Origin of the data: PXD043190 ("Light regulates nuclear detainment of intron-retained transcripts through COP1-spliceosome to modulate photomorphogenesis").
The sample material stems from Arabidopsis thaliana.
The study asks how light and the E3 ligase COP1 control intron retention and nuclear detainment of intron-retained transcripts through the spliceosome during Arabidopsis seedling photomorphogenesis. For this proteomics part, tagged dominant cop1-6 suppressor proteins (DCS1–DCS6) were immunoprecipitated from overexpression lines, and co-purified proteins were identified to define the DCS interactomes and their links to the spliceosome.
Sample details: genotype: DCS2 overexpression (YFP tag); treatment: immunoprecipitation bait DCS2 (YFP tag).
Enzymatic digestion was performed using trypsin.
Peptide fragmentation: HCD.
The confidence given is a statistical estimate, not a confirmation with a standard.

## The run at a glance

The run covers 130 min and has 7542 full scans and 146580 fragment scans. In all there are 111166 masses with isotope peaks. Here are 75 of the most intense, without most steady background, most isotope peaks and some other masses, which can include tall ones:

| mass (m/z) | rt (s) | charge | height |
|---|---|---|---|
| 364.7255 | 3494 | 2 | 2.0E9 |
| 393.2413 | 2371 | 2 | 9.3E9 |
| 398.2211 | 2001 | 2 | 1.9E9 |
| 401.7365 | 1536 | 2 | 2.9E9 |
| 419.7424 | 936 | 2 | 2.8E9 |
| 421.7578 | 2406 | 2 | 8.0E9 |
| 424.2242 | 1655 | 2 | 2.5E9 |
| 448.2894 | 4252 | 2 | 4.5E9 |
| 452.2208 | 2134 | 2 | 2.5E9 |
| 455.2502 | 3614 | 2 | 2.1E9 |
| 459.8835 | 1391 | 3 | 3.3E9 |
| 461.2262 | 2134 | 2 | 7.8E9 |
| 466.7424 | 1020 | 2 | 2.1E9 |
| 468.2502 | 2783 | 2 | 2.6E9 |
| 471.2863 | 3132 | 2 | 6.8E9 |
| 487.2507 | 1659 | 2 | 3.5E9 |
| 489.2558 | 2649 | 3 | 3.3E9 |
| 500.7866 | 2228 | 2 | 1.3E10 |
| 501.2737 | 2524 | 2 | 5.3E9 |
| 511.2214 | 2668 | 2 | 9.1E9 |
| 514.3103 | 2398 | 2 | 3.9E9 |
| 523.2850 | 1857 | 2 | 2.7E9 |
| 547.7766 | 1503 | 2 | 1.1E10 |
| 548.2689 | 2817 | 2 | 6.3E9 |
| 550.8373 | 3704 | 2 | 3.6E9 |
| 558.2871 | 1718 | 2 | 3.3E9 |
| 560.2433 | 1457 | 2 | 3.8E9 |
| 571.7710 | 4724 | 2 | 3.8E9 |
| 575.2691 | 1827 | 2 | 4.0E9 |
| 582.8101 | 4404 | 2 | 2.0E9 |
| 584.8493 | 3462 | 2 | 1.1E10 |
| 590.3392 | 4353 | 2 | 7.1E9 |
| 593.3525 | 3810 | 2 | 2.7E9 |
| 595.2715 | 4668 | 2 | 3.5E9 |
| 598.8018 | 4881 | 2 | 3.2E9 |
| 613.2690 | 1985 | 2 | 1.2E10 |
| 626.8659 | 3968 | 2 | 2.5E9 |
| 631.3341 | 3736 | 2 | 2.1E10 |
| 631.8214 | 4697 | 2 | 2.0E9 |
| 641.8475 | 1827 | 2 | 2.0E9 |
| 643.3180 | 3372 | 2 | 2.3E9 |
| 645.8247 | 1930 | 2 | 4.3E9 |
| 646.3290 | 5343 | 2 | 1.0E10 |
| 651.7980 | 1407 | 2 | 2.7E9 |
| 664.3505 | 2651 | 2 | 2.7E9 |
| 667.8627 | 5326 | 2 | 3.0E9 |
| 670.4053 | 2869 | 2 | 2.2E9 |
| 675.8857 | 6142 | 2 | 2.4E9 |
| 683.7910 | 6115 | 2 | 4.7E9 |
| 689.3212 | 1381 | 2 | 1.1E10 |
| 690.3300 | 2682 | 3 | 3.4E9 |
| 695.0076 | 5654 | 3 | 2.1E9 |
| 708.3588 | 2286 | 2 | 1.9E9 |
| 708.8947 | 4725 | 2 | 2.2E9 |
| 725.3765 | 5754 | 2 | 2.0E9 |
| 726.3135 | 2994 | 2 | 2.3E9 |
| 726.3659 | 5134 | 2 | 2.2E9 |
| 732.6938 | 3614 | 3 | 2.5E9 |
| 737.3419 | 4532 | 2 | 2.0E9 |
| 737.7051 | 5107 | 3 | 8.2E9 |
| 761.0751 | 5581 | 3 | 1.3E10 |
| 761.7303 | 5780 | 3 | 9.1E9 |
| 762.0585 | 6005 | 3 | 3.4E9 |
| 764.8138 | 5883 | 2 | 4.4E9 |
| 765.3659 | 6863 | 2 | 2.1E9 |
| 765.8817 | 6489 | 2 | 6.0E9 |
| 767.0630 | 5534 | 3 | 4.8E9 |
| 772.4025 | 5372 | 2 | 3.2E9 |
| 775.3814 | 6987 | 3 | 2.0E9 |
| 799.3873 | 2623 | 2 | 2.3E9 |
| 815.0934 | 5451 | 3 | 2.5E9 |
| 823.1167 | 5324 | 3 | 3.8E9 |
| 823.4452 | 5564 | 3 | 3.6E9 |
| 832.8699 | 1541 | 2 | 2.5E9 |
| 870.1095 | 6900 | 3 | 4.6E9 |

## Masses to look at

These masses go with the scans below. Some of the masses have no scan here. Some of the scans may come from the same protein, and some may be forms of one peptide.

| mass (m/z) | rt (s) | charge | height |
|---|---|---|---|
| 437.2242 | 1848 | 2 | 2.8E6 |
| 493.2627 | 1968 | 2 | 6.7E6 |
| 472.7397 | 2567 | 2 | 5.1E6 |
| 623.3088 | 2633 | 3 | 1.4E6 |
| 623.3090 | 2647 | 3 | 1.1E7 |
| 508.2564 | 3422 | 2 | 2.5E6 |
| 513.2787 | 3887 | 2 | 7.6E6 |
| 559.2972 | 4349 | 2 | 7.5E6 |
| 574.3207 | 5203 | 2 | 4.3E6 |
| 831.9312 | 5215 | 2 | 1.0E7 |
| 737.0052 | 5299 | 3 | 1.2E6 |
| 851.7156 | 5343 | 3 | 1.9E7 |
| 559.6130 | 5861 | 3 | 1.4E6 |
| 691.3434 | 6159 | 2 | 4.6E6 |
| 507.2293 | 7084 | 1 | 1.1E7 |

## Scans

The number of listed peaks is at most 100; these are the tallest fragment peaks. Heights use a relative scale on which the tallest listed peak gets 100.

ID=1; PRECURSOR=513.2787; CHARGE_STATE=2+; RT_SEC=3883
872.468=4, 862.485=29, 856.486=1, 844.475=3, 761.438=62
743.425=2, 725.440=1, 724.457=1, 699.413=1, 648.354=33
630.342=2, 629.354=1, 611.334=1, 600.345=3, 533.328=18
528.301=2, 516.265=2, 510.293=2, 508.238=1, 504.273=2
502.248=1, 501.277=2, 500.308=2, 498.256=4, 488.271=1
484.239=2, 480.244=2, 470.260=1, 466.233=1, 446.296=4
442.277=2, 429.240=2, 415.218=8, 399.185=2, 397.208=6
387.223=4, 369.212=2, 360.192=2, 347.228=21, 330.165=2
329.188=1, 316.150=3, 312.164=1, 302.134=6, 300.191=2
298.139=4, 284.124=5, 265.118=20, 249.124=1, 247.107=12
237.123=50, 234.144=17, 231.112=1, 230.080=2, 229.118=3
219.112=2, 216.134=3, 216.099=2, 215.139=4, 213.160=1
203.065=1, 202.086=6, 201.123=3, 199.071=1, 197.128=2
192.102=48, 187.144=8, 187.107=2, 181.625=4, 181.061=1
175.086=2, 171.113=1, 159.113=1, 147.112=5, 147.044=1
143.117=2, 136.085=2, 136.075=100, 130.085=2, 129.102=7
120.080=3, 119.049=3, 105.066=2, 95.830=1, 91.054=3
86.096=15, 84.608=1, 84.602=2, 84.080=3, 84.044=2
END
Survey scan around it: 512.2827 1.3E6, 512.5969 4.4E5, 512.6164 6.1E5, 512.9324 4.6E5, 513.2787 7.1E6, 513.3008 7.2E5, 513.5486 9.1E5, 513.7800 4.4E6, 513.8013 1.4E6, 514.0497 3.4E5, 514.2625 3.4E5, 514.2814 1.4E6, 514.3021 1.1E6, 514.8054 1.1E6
Annotated peaks:
136.075,Y immonium
761.438,y7
237.123,a2
648.354,y6
862.485,y8
347.228,y3
265.118,b2
533.328,y5
234.144,y2
86.096,L/I immonium
247.107,b2-H2O
415.218,LDSV internal
129.102,y1-H2O
302.134,DSV internal
284.124,DSV-H2O internal
147.112,y1
215.139,y4-NH3++
387.223,SVLS internal
298.139,LDS-H2O internal
446.296,y4
316.150,LDS internal
844.475,y8-H2O
229.118,LD internal
216.134,y2-H2O
84.080,K-NH3 immonium
201.123,LS internal
360.192,b3-H2O
743.425,y7-H2O
130.085,y1-NH3
187.107,SV internal
630.342,y6-H2O
300.191,SVL internal
504.273,prec-H2O++
330.165,TLD internal
159.113,SV-CO internal
213.160,VL internal
203.065,DS internal
Peptide call: YTLDSVLSK
ID confidence: 0.99

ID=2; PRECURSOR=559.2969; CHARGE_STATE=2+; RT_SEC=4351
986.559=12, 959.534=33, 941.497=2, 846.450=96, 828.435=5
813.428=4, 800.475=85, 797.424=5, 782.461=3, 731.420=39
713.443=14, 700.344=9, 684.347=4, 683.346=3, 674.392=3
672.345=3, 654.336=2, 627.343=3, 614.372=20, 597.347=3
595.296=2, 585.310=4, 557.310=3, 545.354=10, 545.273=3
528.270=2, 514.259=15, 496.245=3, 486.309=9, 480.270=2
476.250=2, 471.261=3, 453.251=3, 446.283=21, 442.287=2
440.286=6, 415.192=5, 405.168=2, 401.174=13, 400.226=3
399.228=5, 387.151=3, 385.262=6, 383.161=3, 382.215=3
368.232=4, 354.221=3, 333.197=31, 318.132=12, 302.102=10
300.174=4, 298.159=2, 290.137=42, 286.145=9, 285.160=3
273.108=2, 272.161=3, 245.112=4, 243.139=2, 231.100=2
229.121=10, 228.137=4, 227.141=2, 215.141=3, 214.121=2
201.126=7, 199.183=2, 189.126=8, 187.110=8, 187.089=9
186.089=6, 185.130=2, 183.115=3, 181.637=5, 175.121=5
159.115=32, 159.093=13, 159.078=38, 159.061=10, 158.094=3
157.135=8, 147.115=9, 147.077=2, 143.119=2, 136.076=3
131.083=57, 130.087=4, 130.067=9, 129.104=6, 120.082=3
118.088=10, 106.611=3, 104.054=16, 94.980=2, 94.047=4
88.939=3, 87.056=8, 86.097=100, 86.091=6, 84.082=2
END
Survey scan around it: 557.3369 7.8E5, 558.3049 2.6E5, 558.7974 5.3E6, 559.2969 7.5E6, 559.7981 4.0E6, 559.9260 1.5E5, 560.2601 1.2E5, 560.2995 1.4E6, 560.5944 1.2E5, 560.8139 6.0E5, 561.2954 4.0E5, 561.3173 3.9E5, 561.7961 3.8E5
Annotated peaks:
86.097,L/I immonium
846.450,y7
131.083,a2
731.420,y6
159.078,b2
959.534,y8
333.197,y2
446.283,y3
159.093,W immonium
401.174,DGEV internal
229.121,ID internal
545.354,y4
302.102,DGE internal
286.145,IDG internal
147.115,y1
157.135,AI-CO internal
201.126,ID-CO internal
129.104,y1-H2O
415.192,IDGE internal
828.435,y7-H2O
399.228,GEVL internal
130.087,y1-NH3
300.174,LW internal
674.392,y5
471.261,y8-H2O++
272.161,b3
480.270,y8++
84.082,K-NH3 immonium
185.130,AI internal
Peptide call: SAIDGEVLWK
ID confidence: 0.99

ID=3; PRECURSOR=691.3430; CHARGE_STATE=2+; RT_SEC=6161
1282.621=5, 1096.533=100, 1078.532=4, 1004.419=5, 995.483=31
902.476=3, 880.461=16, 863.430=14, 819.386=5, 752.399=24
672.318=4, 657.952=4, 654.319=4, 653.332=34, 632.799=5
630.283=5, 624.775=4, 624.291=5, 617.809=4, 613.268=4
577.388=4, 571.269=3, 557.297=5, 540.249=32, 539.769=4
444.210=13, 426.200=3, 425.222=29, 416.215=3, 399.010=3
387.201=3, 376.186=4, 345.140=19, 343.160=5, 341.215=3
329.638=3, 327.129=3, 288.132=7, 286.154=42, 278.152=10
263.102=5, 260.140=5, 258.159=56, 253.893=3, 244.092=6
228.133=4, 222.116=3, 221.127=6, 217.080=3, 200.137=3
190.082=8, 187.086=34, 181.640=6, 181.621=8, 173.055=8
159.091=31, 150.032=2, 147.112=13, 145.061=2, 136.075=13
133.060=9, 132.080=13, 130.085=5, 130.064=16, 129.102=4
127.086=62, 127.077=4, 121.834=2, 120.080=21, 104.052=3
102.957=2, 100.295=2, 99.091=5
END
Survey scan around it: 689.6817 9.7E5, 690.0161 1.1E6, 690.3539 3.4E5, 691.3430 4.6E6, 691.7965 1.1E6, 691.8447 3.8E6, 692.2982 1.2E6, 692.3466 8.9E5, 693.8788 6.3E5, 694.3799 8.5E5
Annotated peaks:
1096.533,y9
258.159,a2
286.154,b2
653.332,y5
540.249,y4
995.483,y8
159.091,W immonium
425.222,y3
752.399,y6
120.080,F immonium
345.140,TDQ internal
880.461,y7
863.430,y7-NH3
147.112,y1
444.210,TDQV internal
278.152,y2
288.132,WT internal
244.092,DQ internal
260.140,y2-H2O
1282.621,y10
343.160,DQV internal
130.085,y1-NH3
263.102,DF internal
630.283,b5
632.799,y10-H2O++
228.133,QV internal
129.102,y1-H2O
376.186,IDF internal
613.268,b5-NH3
539.769,y9-H2O++
1078.532,y9-H2O
217.080,TD internal
387.201,b3
104.052,M immonium
327.129,TDQ-H2O internal
200.137,QV-CO internal
341.215,QVI internal
Peptide call: VWTDQVIDFMK
ID confidence: 0.99

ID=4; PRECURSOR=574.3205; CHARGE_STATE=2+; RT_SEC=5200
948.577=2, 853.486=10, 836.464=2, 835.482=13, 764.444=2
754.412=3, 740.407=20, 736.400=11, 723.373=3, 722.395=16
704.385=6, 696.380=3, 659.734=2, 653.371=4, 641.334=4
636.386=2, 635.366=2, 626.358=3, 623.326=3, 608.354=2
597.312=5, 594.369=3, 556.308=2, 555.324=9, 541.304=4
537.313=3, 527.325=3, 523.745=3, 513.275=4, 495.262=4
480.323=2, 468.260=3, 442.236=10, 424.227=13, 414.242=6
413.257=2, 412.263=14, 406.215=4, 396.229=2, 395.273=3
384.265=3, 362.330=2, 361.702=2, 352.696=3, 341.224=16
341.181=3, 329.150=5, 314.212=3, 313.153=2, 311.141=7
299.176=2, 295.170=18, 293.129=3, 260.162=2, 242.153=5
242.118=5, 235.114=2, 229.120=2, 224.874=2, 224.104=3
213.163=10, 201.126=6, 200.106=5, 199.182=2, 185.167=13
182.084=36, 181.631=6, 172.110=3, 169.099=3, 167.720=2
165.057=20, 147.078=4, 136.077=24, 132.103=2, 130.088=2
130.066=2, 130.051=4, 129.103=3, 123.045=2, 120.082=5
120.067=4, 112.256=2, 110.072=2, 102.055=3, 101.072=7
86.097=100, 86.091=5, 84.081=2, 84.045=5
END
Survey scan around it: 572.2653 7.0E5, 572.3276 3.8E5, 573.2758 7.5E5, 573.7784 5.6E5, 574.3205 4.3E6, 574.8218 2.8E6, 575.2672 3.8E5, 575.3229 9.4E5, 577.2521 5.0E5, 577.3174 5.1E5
Annotated peaks:
86.097,L/I immonium
182.084,y1
136.077,Y immonium
740.407,b8
295.170,y2
722.395,b8-H2O
341.224,b3
412.263,b4
835.482,b9-H2O
185.167,a2
736.400,y7
442.236,PGSSI internal
853.486,b9
213.163,b2
555.324,PGSSII internal
101.072,Q immonium
201.126,SI internal
84.045,Q-NH3 immonium
242.118,PGS internal
242.153,LQ internal
329.150,PGSS internal
200.106,QA internal
653.371,b7
723.373,b8-NH3
169.099,AP internal
172.110,QA-CO internal
384.265,a4
314.212,SII internal
836.464,b9-NH3
635.366,b7-H2O
313.153,APGS internal
Peptide call: VLQAPGSSIIY
ID confidence: 0.99

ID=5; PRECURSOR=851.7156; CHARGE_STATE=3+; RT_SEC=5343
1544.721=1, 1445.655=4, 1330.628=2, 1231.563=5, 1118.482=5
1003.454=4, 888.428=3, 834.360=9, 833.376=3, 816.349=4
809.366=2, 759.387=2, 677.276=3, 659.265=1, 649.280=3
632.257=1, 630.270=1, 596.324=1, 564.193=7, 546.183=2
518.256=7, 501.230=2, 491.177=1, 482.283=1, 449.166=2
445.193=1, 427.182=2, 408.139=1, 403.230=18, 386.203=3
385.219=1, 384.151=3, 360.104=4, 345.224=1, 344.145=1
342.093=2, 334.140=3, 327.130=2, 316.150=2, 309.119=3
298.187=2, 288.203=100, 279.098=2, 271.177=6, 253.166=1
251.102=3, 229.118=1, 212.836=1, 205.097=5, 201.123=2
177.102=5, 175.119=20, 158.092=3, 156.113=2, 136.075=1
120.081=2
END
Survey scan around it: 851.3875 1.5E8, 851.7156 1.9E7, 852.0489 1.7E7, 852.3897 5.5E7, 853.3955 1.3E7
Annotated peaks:
288.203,y2
175.119,y1
271.177,y2-NH3
1231.563,y10
1118.482,y9
1445.655,y12
360.104,DDE internal
1003.454,y8
158.092,y1-NH3
384.151,b4-H2O
251.102,DY-CO internal
888.428,y7
327.130,b3-H2O
201.123,TV internal
501.230,b5
1330.628,y11
342.093,DDE-H2O internal
316.150,TVD internal
279.098,DY internal
759.387,y6
345.224,y3
136.075,Y immonium
229.118,LD internal
344.145,LDD internal
596.324,y5
482.283,y4
1544.721,y13
445.193,ETVD internal
408.139,DYE internal
Peptide call: ESQGVDYETVDVLDDEYNHGLR
ID confidence: 0.99

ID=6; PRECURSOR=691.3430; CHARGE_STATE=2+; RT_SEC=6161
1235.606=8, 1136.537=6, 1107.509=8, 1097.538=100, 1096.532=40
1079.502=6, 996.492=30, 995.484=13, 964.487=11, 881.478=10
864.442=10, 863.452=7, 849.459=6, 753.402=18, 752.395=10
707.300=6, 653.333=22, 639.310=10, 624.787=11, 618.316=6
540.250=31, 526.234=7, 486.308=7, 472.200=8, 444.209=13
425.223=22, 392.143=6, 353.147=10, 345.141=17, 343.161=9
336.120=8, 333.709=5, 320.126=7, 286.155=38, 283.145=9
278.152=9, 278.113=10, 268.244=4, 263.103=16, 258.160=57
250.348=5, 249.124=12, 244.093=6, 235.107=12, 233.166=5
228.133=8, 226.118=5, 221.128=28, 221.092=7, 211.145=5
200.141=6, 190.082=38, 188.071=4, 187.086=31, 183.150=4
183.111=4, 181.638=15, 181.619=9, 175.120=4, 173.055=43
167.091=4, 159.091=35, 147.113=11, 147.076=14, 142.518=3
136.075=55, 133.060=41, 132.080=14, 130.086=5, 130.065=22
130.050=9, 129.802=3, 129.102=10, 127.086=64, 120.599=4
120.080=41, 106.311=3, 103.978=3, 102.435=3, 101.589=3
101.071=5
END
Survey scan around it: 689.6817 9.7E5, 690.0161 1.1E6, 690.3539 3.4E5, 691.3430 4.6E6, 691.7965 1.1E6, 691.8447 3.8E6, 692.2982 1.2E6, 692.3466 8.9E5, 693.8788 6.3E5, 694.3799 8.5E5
Same precursor as scan 3 and at about the same time. Recurring here: scan 3's y1, y2, y3, y4, y5, y6, y8 and y9.
Annotated peaks:
258.160,a2
120.080,F immonium
1096.532,y9
286.155,b2
159.091,W immonium
540.250,y4
653.333,y5
425.223,y3
345.141,TDQ internal
444.209,TDQV internal
995.484,y8
147.113,y1
752.395,y6
129.102,y1-H2O
278.152,y2
343.161,DQV internal
1079.502,y9-NH3
130.086,y1-NH3
101.071,Q immonium
Peptide call: VWTDQVIDFMK
ID confidence: 0.99

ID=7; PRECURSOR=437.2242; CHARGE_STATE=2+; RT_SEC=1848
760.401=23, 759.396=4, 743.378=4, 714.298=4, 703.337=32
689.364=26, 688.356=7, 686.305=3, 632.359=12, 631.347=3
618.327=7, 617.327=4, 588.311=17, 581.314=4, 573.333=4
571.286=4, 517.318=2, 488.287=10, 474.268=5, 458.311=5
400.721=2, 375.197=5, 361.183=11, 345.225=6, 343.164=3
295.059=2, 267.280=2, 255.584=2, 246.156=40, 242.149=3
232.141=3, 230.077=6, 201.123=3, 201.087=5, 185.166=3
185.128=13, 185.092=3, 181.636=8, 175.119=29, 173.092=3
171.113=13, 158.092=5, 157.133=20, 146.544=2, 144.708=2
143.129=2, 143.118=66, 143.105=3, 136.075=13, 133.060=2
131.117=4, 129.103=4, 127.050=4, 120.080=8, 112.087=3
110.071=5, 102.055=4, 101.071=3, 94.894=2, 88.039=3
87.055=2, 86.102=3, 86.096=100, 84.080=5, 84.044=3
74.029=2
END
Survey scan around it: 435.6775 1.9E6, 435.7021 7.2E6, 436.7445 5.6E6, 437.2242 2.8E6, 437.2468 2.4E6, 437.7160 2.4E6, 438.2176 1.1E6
Annotated peaks:
86.096,L/I immonium
143.118,a2
246.156,y2
703.337,y6
175.119,y1
588.311,y5
171.113,b2
361.183,y3
230.077,DN internal
158.092,y1-NH3
474.268,y4
571.286,y5-NH3
686.305,y6-NH3
343.164,y6-H2O++
112.087,R-NH3 immonium
88.039,D immonium
87.055,N immonium
Peptide call: GLDNLDAR
ID confidence: 0.99

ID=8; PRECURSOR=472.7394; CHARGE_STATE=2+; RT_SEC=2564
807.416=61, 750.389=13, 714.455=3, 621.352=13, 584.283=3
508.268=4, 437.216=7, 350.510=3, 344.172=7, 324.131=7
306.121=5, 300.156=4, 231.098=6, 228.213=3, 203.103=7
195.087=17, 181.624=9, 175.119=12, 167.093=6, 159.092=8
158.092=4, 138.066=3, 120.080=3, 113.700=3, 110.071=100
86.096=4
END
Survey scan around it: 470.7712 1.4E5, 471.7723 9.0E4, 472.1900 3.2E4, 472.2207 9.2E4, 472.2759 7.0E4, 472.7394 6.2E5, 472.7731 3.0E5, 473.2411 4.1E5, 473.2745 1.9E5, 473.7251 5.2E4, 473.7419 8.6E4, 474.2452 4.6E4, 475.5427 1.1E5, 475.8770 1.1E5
Annotated peaks:
110.071,H immonium
807.416,y6
195.087,b2
750.389,y5
621.352,y4
175.119,y1
159.092,W immonium
344.172,y2-NH3
324.131,b3
437.216,b4
167.093,a2
306.121,b3-H2O
86.096,L/I immonium
300.156,GEI internal
508.268,y3
158.092,y1-NH3
584.283,b5
120.080,F immonium
Peptide call: HGEIFWR
ID confidence: 0.99

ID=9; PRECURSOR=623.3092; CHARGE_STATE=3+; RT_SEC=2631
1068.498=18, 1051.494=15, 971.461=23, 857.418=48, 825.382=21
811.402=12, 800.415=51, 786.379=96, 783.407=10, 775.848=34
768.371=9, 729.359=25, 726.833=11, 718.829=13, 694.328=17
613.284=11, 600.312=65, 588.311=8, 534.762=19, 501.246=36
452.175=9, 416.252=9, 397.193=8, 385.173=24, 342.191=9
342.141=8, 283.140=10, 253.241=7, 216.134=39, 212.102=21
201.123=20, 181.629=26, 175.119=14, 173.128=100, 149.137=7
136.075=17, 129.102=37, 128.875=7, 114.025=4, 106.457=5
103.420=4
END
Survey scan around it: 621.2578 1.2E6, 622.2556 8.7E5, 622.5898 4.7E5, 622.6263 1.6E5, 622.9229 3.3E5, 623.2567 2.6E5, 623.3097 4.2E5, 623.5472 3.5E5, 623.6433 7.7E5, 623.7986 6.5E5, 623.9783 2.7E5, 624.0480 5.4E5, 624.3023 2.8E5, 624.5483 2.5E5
Annotated peaks:
173.128,a2
786.379,y6
600.312,y4
800.415,b8
857.418,y7
216.134,SK internal
501.246,y3
729.359,y5
385.173,PATD internal
971.461,y8
212.102,PN internal
201.123,b2
534.762,y9++
136.075,Y immonium
1051.494,y9-NH3
175.119,y1
726.833,y13++
283.140,PNA internal
768.371,y6-H2O
416.252,b4
Peptide call: SISKPATDPNAGEVYYR
ID confidence: 0.99

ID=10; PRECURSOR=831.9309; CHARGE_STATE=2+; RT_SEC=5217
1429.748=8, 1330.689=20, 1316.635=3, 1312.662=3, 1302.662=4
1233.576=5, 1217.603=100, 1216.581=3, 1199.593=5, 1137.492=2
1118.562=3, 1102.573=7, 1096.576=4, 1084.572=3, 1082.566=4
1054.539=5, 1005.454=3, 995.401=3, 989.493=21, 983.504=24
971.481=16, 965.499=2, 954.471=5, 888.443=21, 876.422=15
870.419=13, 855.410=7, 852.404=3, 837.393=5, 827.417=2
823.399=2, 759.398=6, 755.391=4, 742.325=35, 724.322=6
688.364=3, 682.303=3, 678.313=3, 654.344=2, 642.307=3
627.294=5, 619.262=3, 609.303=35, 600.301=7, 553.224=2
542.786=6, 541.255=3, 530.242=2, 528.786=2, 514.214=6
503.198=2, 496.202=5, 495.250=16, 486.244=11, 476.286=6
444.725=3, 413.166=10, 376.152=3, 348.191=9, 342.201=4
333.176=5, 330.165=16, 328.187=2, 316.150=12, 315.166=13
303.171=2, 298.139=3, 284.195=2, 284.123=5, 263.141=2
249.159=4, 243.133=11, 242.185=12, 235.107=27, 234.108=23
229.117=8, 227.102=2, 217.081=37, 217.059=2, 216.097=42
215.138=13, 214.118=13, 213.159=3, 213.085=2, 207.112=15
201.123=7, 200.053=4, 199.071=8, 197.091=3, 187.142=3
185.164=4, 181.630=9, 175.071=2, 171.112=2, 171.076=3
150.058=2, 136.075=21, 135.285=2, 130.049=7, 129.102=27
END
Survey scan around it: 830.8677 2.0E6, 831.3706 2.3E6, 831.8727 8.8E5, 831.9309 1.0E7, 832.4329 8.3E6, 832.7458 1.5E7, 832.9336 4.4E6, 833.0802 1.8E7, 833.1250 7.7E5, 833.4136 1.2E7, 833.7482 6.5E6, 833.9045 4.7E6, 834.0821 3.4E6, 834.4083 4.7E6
Annotated peaks:
1217.603,b11
216.097,y2-H2O
217.081,y2-NH3
609.303,b11++
235.107,b2
234.108,y2
136.075,Y immonium
989.493,b9
888.443,b8
1330.689,b12
495.250,b9++
971.481,b9-H2O
330.165,TLD internal
207.112,a2
315.166,y3-H2O
215.138,TL internal
214.118,VN internal
242.185,LK internal
316.150,y3-NH3
486.244,b9-H2O++
413.166,PDAE internal
348.191,b3
229.117,LD internal
1429.748,b13
201.123,LD-CO internal
1102.573,b10
600.301,b11-H2O++
514.214,PDAET internal
759.398,b7
542.786,b10-H2O++
476.286,b4
333.176,y3
284.123,PDA internal
627.294,PDAETL internal
1199.593,b11-H2O
185.164,IV-CO internal
342.201,LDI internal
1312.662,b12-H2O
444.725,b8++
688.364,b6
187.142,TL-CO internal
1084.572,b10-H2O
213.159,IV internal
328.187,DIV internal
213.085,PD internal
Peptide call: YALKPDAETLDIVNT
ID confidence: 0.99

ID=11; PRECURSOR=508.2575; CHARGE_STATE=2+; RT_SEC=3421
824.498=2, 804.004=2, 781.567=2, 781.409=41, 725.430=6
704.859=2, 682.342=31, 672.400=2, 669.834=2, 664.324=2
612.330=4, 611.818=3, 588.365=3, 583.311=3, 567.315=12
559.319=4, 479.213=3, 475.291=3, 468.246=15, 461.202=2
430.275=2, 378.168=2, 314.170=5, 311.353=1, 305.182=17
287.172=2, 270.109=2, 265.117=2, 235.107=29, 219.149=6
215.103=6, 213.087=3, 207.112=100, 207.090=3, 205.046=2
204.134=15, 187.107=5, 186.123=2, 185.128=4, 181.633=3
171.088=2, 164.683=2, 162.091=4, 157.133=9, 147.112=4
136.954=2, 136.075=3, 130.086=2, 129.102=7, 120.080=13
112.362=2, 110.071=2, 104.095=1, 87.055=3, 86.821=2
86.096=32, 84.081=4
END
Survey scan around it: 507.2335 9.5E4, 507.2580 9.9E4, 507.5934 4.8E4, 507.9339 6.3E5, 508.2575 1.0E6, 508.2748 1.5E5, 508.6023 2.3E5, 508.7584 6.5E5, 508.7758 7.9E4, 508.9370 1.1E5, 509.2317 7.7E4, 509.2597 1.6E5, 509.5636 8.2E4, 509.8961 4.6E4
Annotated peaks:
207.112,a2
781.409,y7
682.342,y6
235.107,b2
305.182,y3
204.134,y2
468.246,y4
120.080,F immonium
567.315,y5
129.102,y1-H2O
215.103,VD internal
187.107,y2-NH3
314.170,VDV internal
147.112,y1
84.081,K-NH3 immonium
136.075,Y immonium
479.213,DVYT internal
186.123,y2-H2O
265.117,YT internal
664.324,y6-H2O
378.168,DVY internal
130.086,y1-NH3
287.172,y3-H2O
Peptide call: SFVDVYTGK
ID confidence: 0.99

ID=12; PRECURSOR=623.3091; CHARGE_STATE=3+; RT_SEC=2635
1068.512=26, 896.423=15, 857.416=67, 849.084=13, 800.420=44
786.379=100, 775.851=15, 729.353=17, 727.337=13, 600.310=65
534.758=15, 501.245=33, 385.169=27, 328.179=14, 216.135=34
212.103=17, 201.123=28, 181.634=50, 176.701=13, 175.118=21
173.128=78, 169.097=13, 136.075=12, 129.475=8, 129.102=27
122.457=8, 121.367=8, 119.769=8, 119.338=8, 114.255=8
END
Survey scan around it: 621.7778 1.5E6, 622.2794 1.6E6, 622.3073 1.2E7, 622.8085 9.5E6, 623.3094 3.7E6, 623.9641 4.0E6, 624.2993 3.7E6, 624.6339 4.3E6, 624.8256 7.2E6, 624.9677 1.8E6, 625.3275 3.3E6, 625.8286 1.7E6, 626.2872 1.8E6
Same precursor as scan 9 and at about the same time. Shared peaks include scan 9's b8, y1, y3, y4, y5, y6, y7 and y9++.
Annotated peaks:
786.379,y6
173.128,a2
857.416,y7
600.310,y4
800.420,b8
216.135,SK internal
501.245,y3
201.123,b2
385.169,PATD internal
1068.512,y9
175.118,y1
729.353,y5
212.103,PN internal
534.758,y9++
169.097,PA internal
136.075,Y immonium
Peptide call: SISKPATDPNAGEVYYR
ID confidence: 0.99

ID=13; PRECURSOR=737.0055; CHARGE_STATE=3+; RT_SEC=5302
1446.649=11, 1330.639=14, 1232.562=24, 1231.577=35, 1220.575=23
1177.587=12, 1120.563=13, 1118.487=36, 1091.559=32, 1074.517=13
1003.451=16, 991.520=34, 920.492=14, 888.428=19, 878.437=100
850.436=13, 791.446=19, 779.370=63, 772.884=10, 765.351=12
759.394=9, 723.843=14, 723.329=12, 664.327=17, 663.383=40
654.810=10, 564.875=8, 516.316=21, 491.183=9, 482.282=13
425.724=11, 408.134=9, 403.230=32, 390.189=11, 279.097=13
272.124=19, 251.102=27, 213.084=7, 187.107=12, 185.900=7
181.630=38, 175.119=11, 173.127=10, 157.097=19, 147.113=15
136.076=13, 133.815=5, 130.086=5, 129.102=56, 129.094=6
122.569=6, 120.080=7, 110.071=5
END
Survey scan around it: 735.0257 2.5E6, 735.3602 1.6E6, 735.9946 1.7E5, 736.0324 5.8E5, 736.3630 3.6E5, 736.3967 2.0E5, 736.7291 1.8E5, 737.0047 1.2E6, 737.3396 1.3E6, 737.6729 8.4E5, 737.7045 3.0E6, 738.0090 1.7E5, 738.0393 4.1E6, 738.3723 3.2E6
Relative to scan 5, the neutral mass is about 344.13 Da lighter. Recurring here: scan 5's y1, y4, y6, y7, y8, y9, y10 and y11. Shifted by that mass: scan 5's b5 to 157.097 (b2 here).
Annotated peaks:
129.102,a2
1118.487,y9
1231.577,y10
157.097,b2
272.124,b3
888.428,y7
1003.451,y8
1330.639,y11
482.282,y4
136.076,Y immonium
723.329,y12++
175.119,y1
772.884,y13++
759.394,y6
110.071,H immonium
Peptide call: GVDYETVDVLDDEYNHGLR
ID confidence: 0.99

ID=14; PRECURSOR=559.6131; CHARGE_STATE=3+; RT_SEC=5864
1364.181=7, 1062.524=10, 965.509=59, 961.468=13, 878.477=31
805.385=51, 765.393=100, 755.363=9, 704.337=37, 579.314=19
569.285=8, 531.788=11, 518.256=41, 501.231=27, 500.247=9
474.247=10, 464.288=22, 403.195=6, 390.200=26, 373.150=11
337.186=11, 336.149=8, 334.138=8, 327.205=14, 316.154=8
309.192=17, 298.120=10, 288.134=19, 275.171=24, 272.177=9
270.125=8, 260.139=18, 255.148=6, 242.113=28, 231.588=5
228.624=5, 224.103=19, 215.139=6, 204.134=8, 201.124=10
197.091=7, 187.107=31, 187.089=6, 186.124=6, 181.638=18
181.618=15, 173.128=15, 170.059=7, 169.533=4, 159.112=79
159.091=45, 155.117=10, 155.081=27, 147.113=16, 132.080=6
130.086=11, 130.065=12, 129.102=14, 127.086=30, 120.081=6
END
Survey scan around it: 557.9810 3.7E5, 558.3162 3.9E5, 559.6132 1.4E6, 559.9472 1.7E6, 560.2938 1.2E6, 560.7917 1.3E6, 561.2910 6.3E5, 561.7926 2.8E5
Annotated peaks:
159.112,a2
805.385,y7
159.091,W immonium
518.256,y5
704.337,y6
187.107,b2
501.231,y5-NH3
390.200,y4
275.171,y3
288.134,TW internal
260.139,TW-CO internal
147.113,y1
173.128,VT-CO internal
129.102,y1-H2O
961.468,y9
130.086,y1-NH3
1062.524,y10
201.124,VT internal
755.363,b7-H2O
500.247,y5-H2O
204.134,y2
270.125,TW-H2O internal
316.154,b3
187.089,y4-NH3++
215.139,LT internal
403.195,y7++
186.124,y2-H2O
Peptide call: SVEWLTGVTWQDAGK
ID confidence: 0.99

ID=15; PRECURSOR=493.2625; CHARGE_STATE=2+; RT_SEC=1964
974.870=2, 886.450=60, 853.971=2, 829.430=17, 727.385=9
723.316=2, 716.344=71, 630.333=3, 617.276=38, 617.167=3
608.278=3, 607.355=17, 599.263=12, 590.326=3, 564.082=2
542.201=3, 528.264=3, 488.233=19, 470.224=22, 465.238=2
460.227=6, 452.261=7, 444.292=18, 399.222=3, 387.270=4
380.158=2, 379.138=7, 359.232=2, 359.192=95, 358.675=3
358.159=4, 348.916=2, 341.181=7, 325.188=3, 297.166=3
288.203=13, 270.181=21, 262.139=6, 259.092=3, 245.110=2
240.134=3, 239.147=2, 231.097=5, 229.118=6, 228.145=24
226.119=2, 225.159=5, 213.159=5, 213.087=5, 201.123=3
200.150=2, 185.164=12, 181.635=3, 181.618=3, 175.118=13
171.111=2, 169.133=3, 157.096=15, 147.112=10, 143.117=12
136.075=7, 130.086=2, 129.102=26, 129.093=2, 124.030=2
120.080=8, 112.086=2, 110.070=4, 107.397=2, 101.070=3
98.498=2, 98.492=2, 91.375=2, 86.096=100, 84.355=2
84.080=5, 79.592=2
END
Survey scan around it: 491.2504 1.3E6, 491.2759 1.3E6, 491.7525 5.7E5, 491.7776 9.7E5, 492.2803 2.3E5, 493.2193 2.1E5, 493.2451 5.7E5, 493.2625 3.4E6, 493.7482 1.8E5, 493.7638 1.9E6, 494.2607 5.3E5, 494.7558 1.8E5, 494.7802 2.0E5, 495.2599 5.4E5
Annotated peaks:
86.096,L/I immonium
359.192,y3
716.344,y6
886.450,y8
617.276,y5
129.102,a2
470.224,y4-H2O
270.181,b3
488.233,y4
829.430,y7
157.096,b2
143.117,GI-CO internal
185.164,IV-CO internal
599.263,y5-H2O
147.112,y1
341.181,y3-H2O
262.139,y2
229.118,VE internal
213.159,IV internal
84.080,K-NH3 immonium
231.097,EE-CO internal
213.087,PD internal
358.159,VEE internal
201.123,VE-CO internal
358.675,y6++
399.222,GIVE internal
259.092,EE internal
171.111,GI internal
130.086,y1-NH3
245.110,y2-NH3
Peptide call: VGIVEEPDK
ID confidence: 0.99

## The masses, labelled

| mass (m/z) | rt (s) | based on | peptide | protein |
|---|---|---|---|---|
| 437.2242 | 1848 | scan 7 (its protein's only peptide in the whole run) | GLDNLDAR | SAE2 (rests on one peptide) |
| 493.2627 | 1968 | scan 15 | VGIVEEPDK | GRXS16 |
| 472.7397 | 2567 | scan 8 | HGEIFWR | ER membrane protein complex subunit 1 (A0A7G2FBW7) |
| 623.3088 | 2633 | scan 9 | SISKPATDPNAGEVYYR | C7A10.830 |
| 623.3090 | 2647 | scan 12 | SISKPATDPNAGEVYYR | C7A10.830 |
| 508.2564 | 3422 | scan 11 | SFVDVYTGK | ER membrane protein complex subunit 1 (A0A7G2FBW7) |
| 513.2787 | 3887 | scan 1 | YTLDSVLSK | C7A10.830 |
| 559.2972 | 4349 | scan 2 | SAIDGEVLWK | ER membrane protein complex subunit 1 (A0A7G2FBW7) |
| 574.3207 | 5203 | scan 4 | VLQAPGSSIIY | ER membrane protein complex subunit 1 (A0A7G2FBW7) |
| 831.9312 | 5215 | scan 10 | YALKPDAETLDIVNT | hypothetical protein (A0A384KJY5) |
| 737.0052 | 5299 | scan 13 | GVDYETVDVLDDEYNHGLR | GRXS16 |
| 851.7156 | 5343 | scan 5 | ESQGVDYETVDVLDDEYNHGLR | GRXS16 |
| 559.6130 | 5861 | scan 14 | SVEWLTGVTWQDAGK | LHCB4.1 |
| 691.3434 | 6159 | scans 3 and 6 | VWTDQVIDFMK | C7A10.830 |
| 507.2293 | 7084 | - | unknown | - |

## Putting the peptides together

- Scans 1, 3, 6, 9 and 12: 3 peptides of Alpha/beta-Hydrolases superfamily protein (C7A10.830, O23227). These scans cover residues 150-160, 268-284 and 296-304 of its 378 residues.
- Scans 2, 4, 8 and 11: 4 peptides of ER membrane protein complex subunit 1 (AT9943_LOCUS18901, A0A7G2FBW7). These scans cover residues 622-628, 710-719, 732-742 and 1115-1123 of its 1533 residues.
- Scans 5, 13 and 15: 3 peptides of Bifunctional monothiol glutaredoxin-S16, chloroplastic (GRXS16, Q8H7F6). These scans cover residues 128-136 and 230-251 of its 293 residues.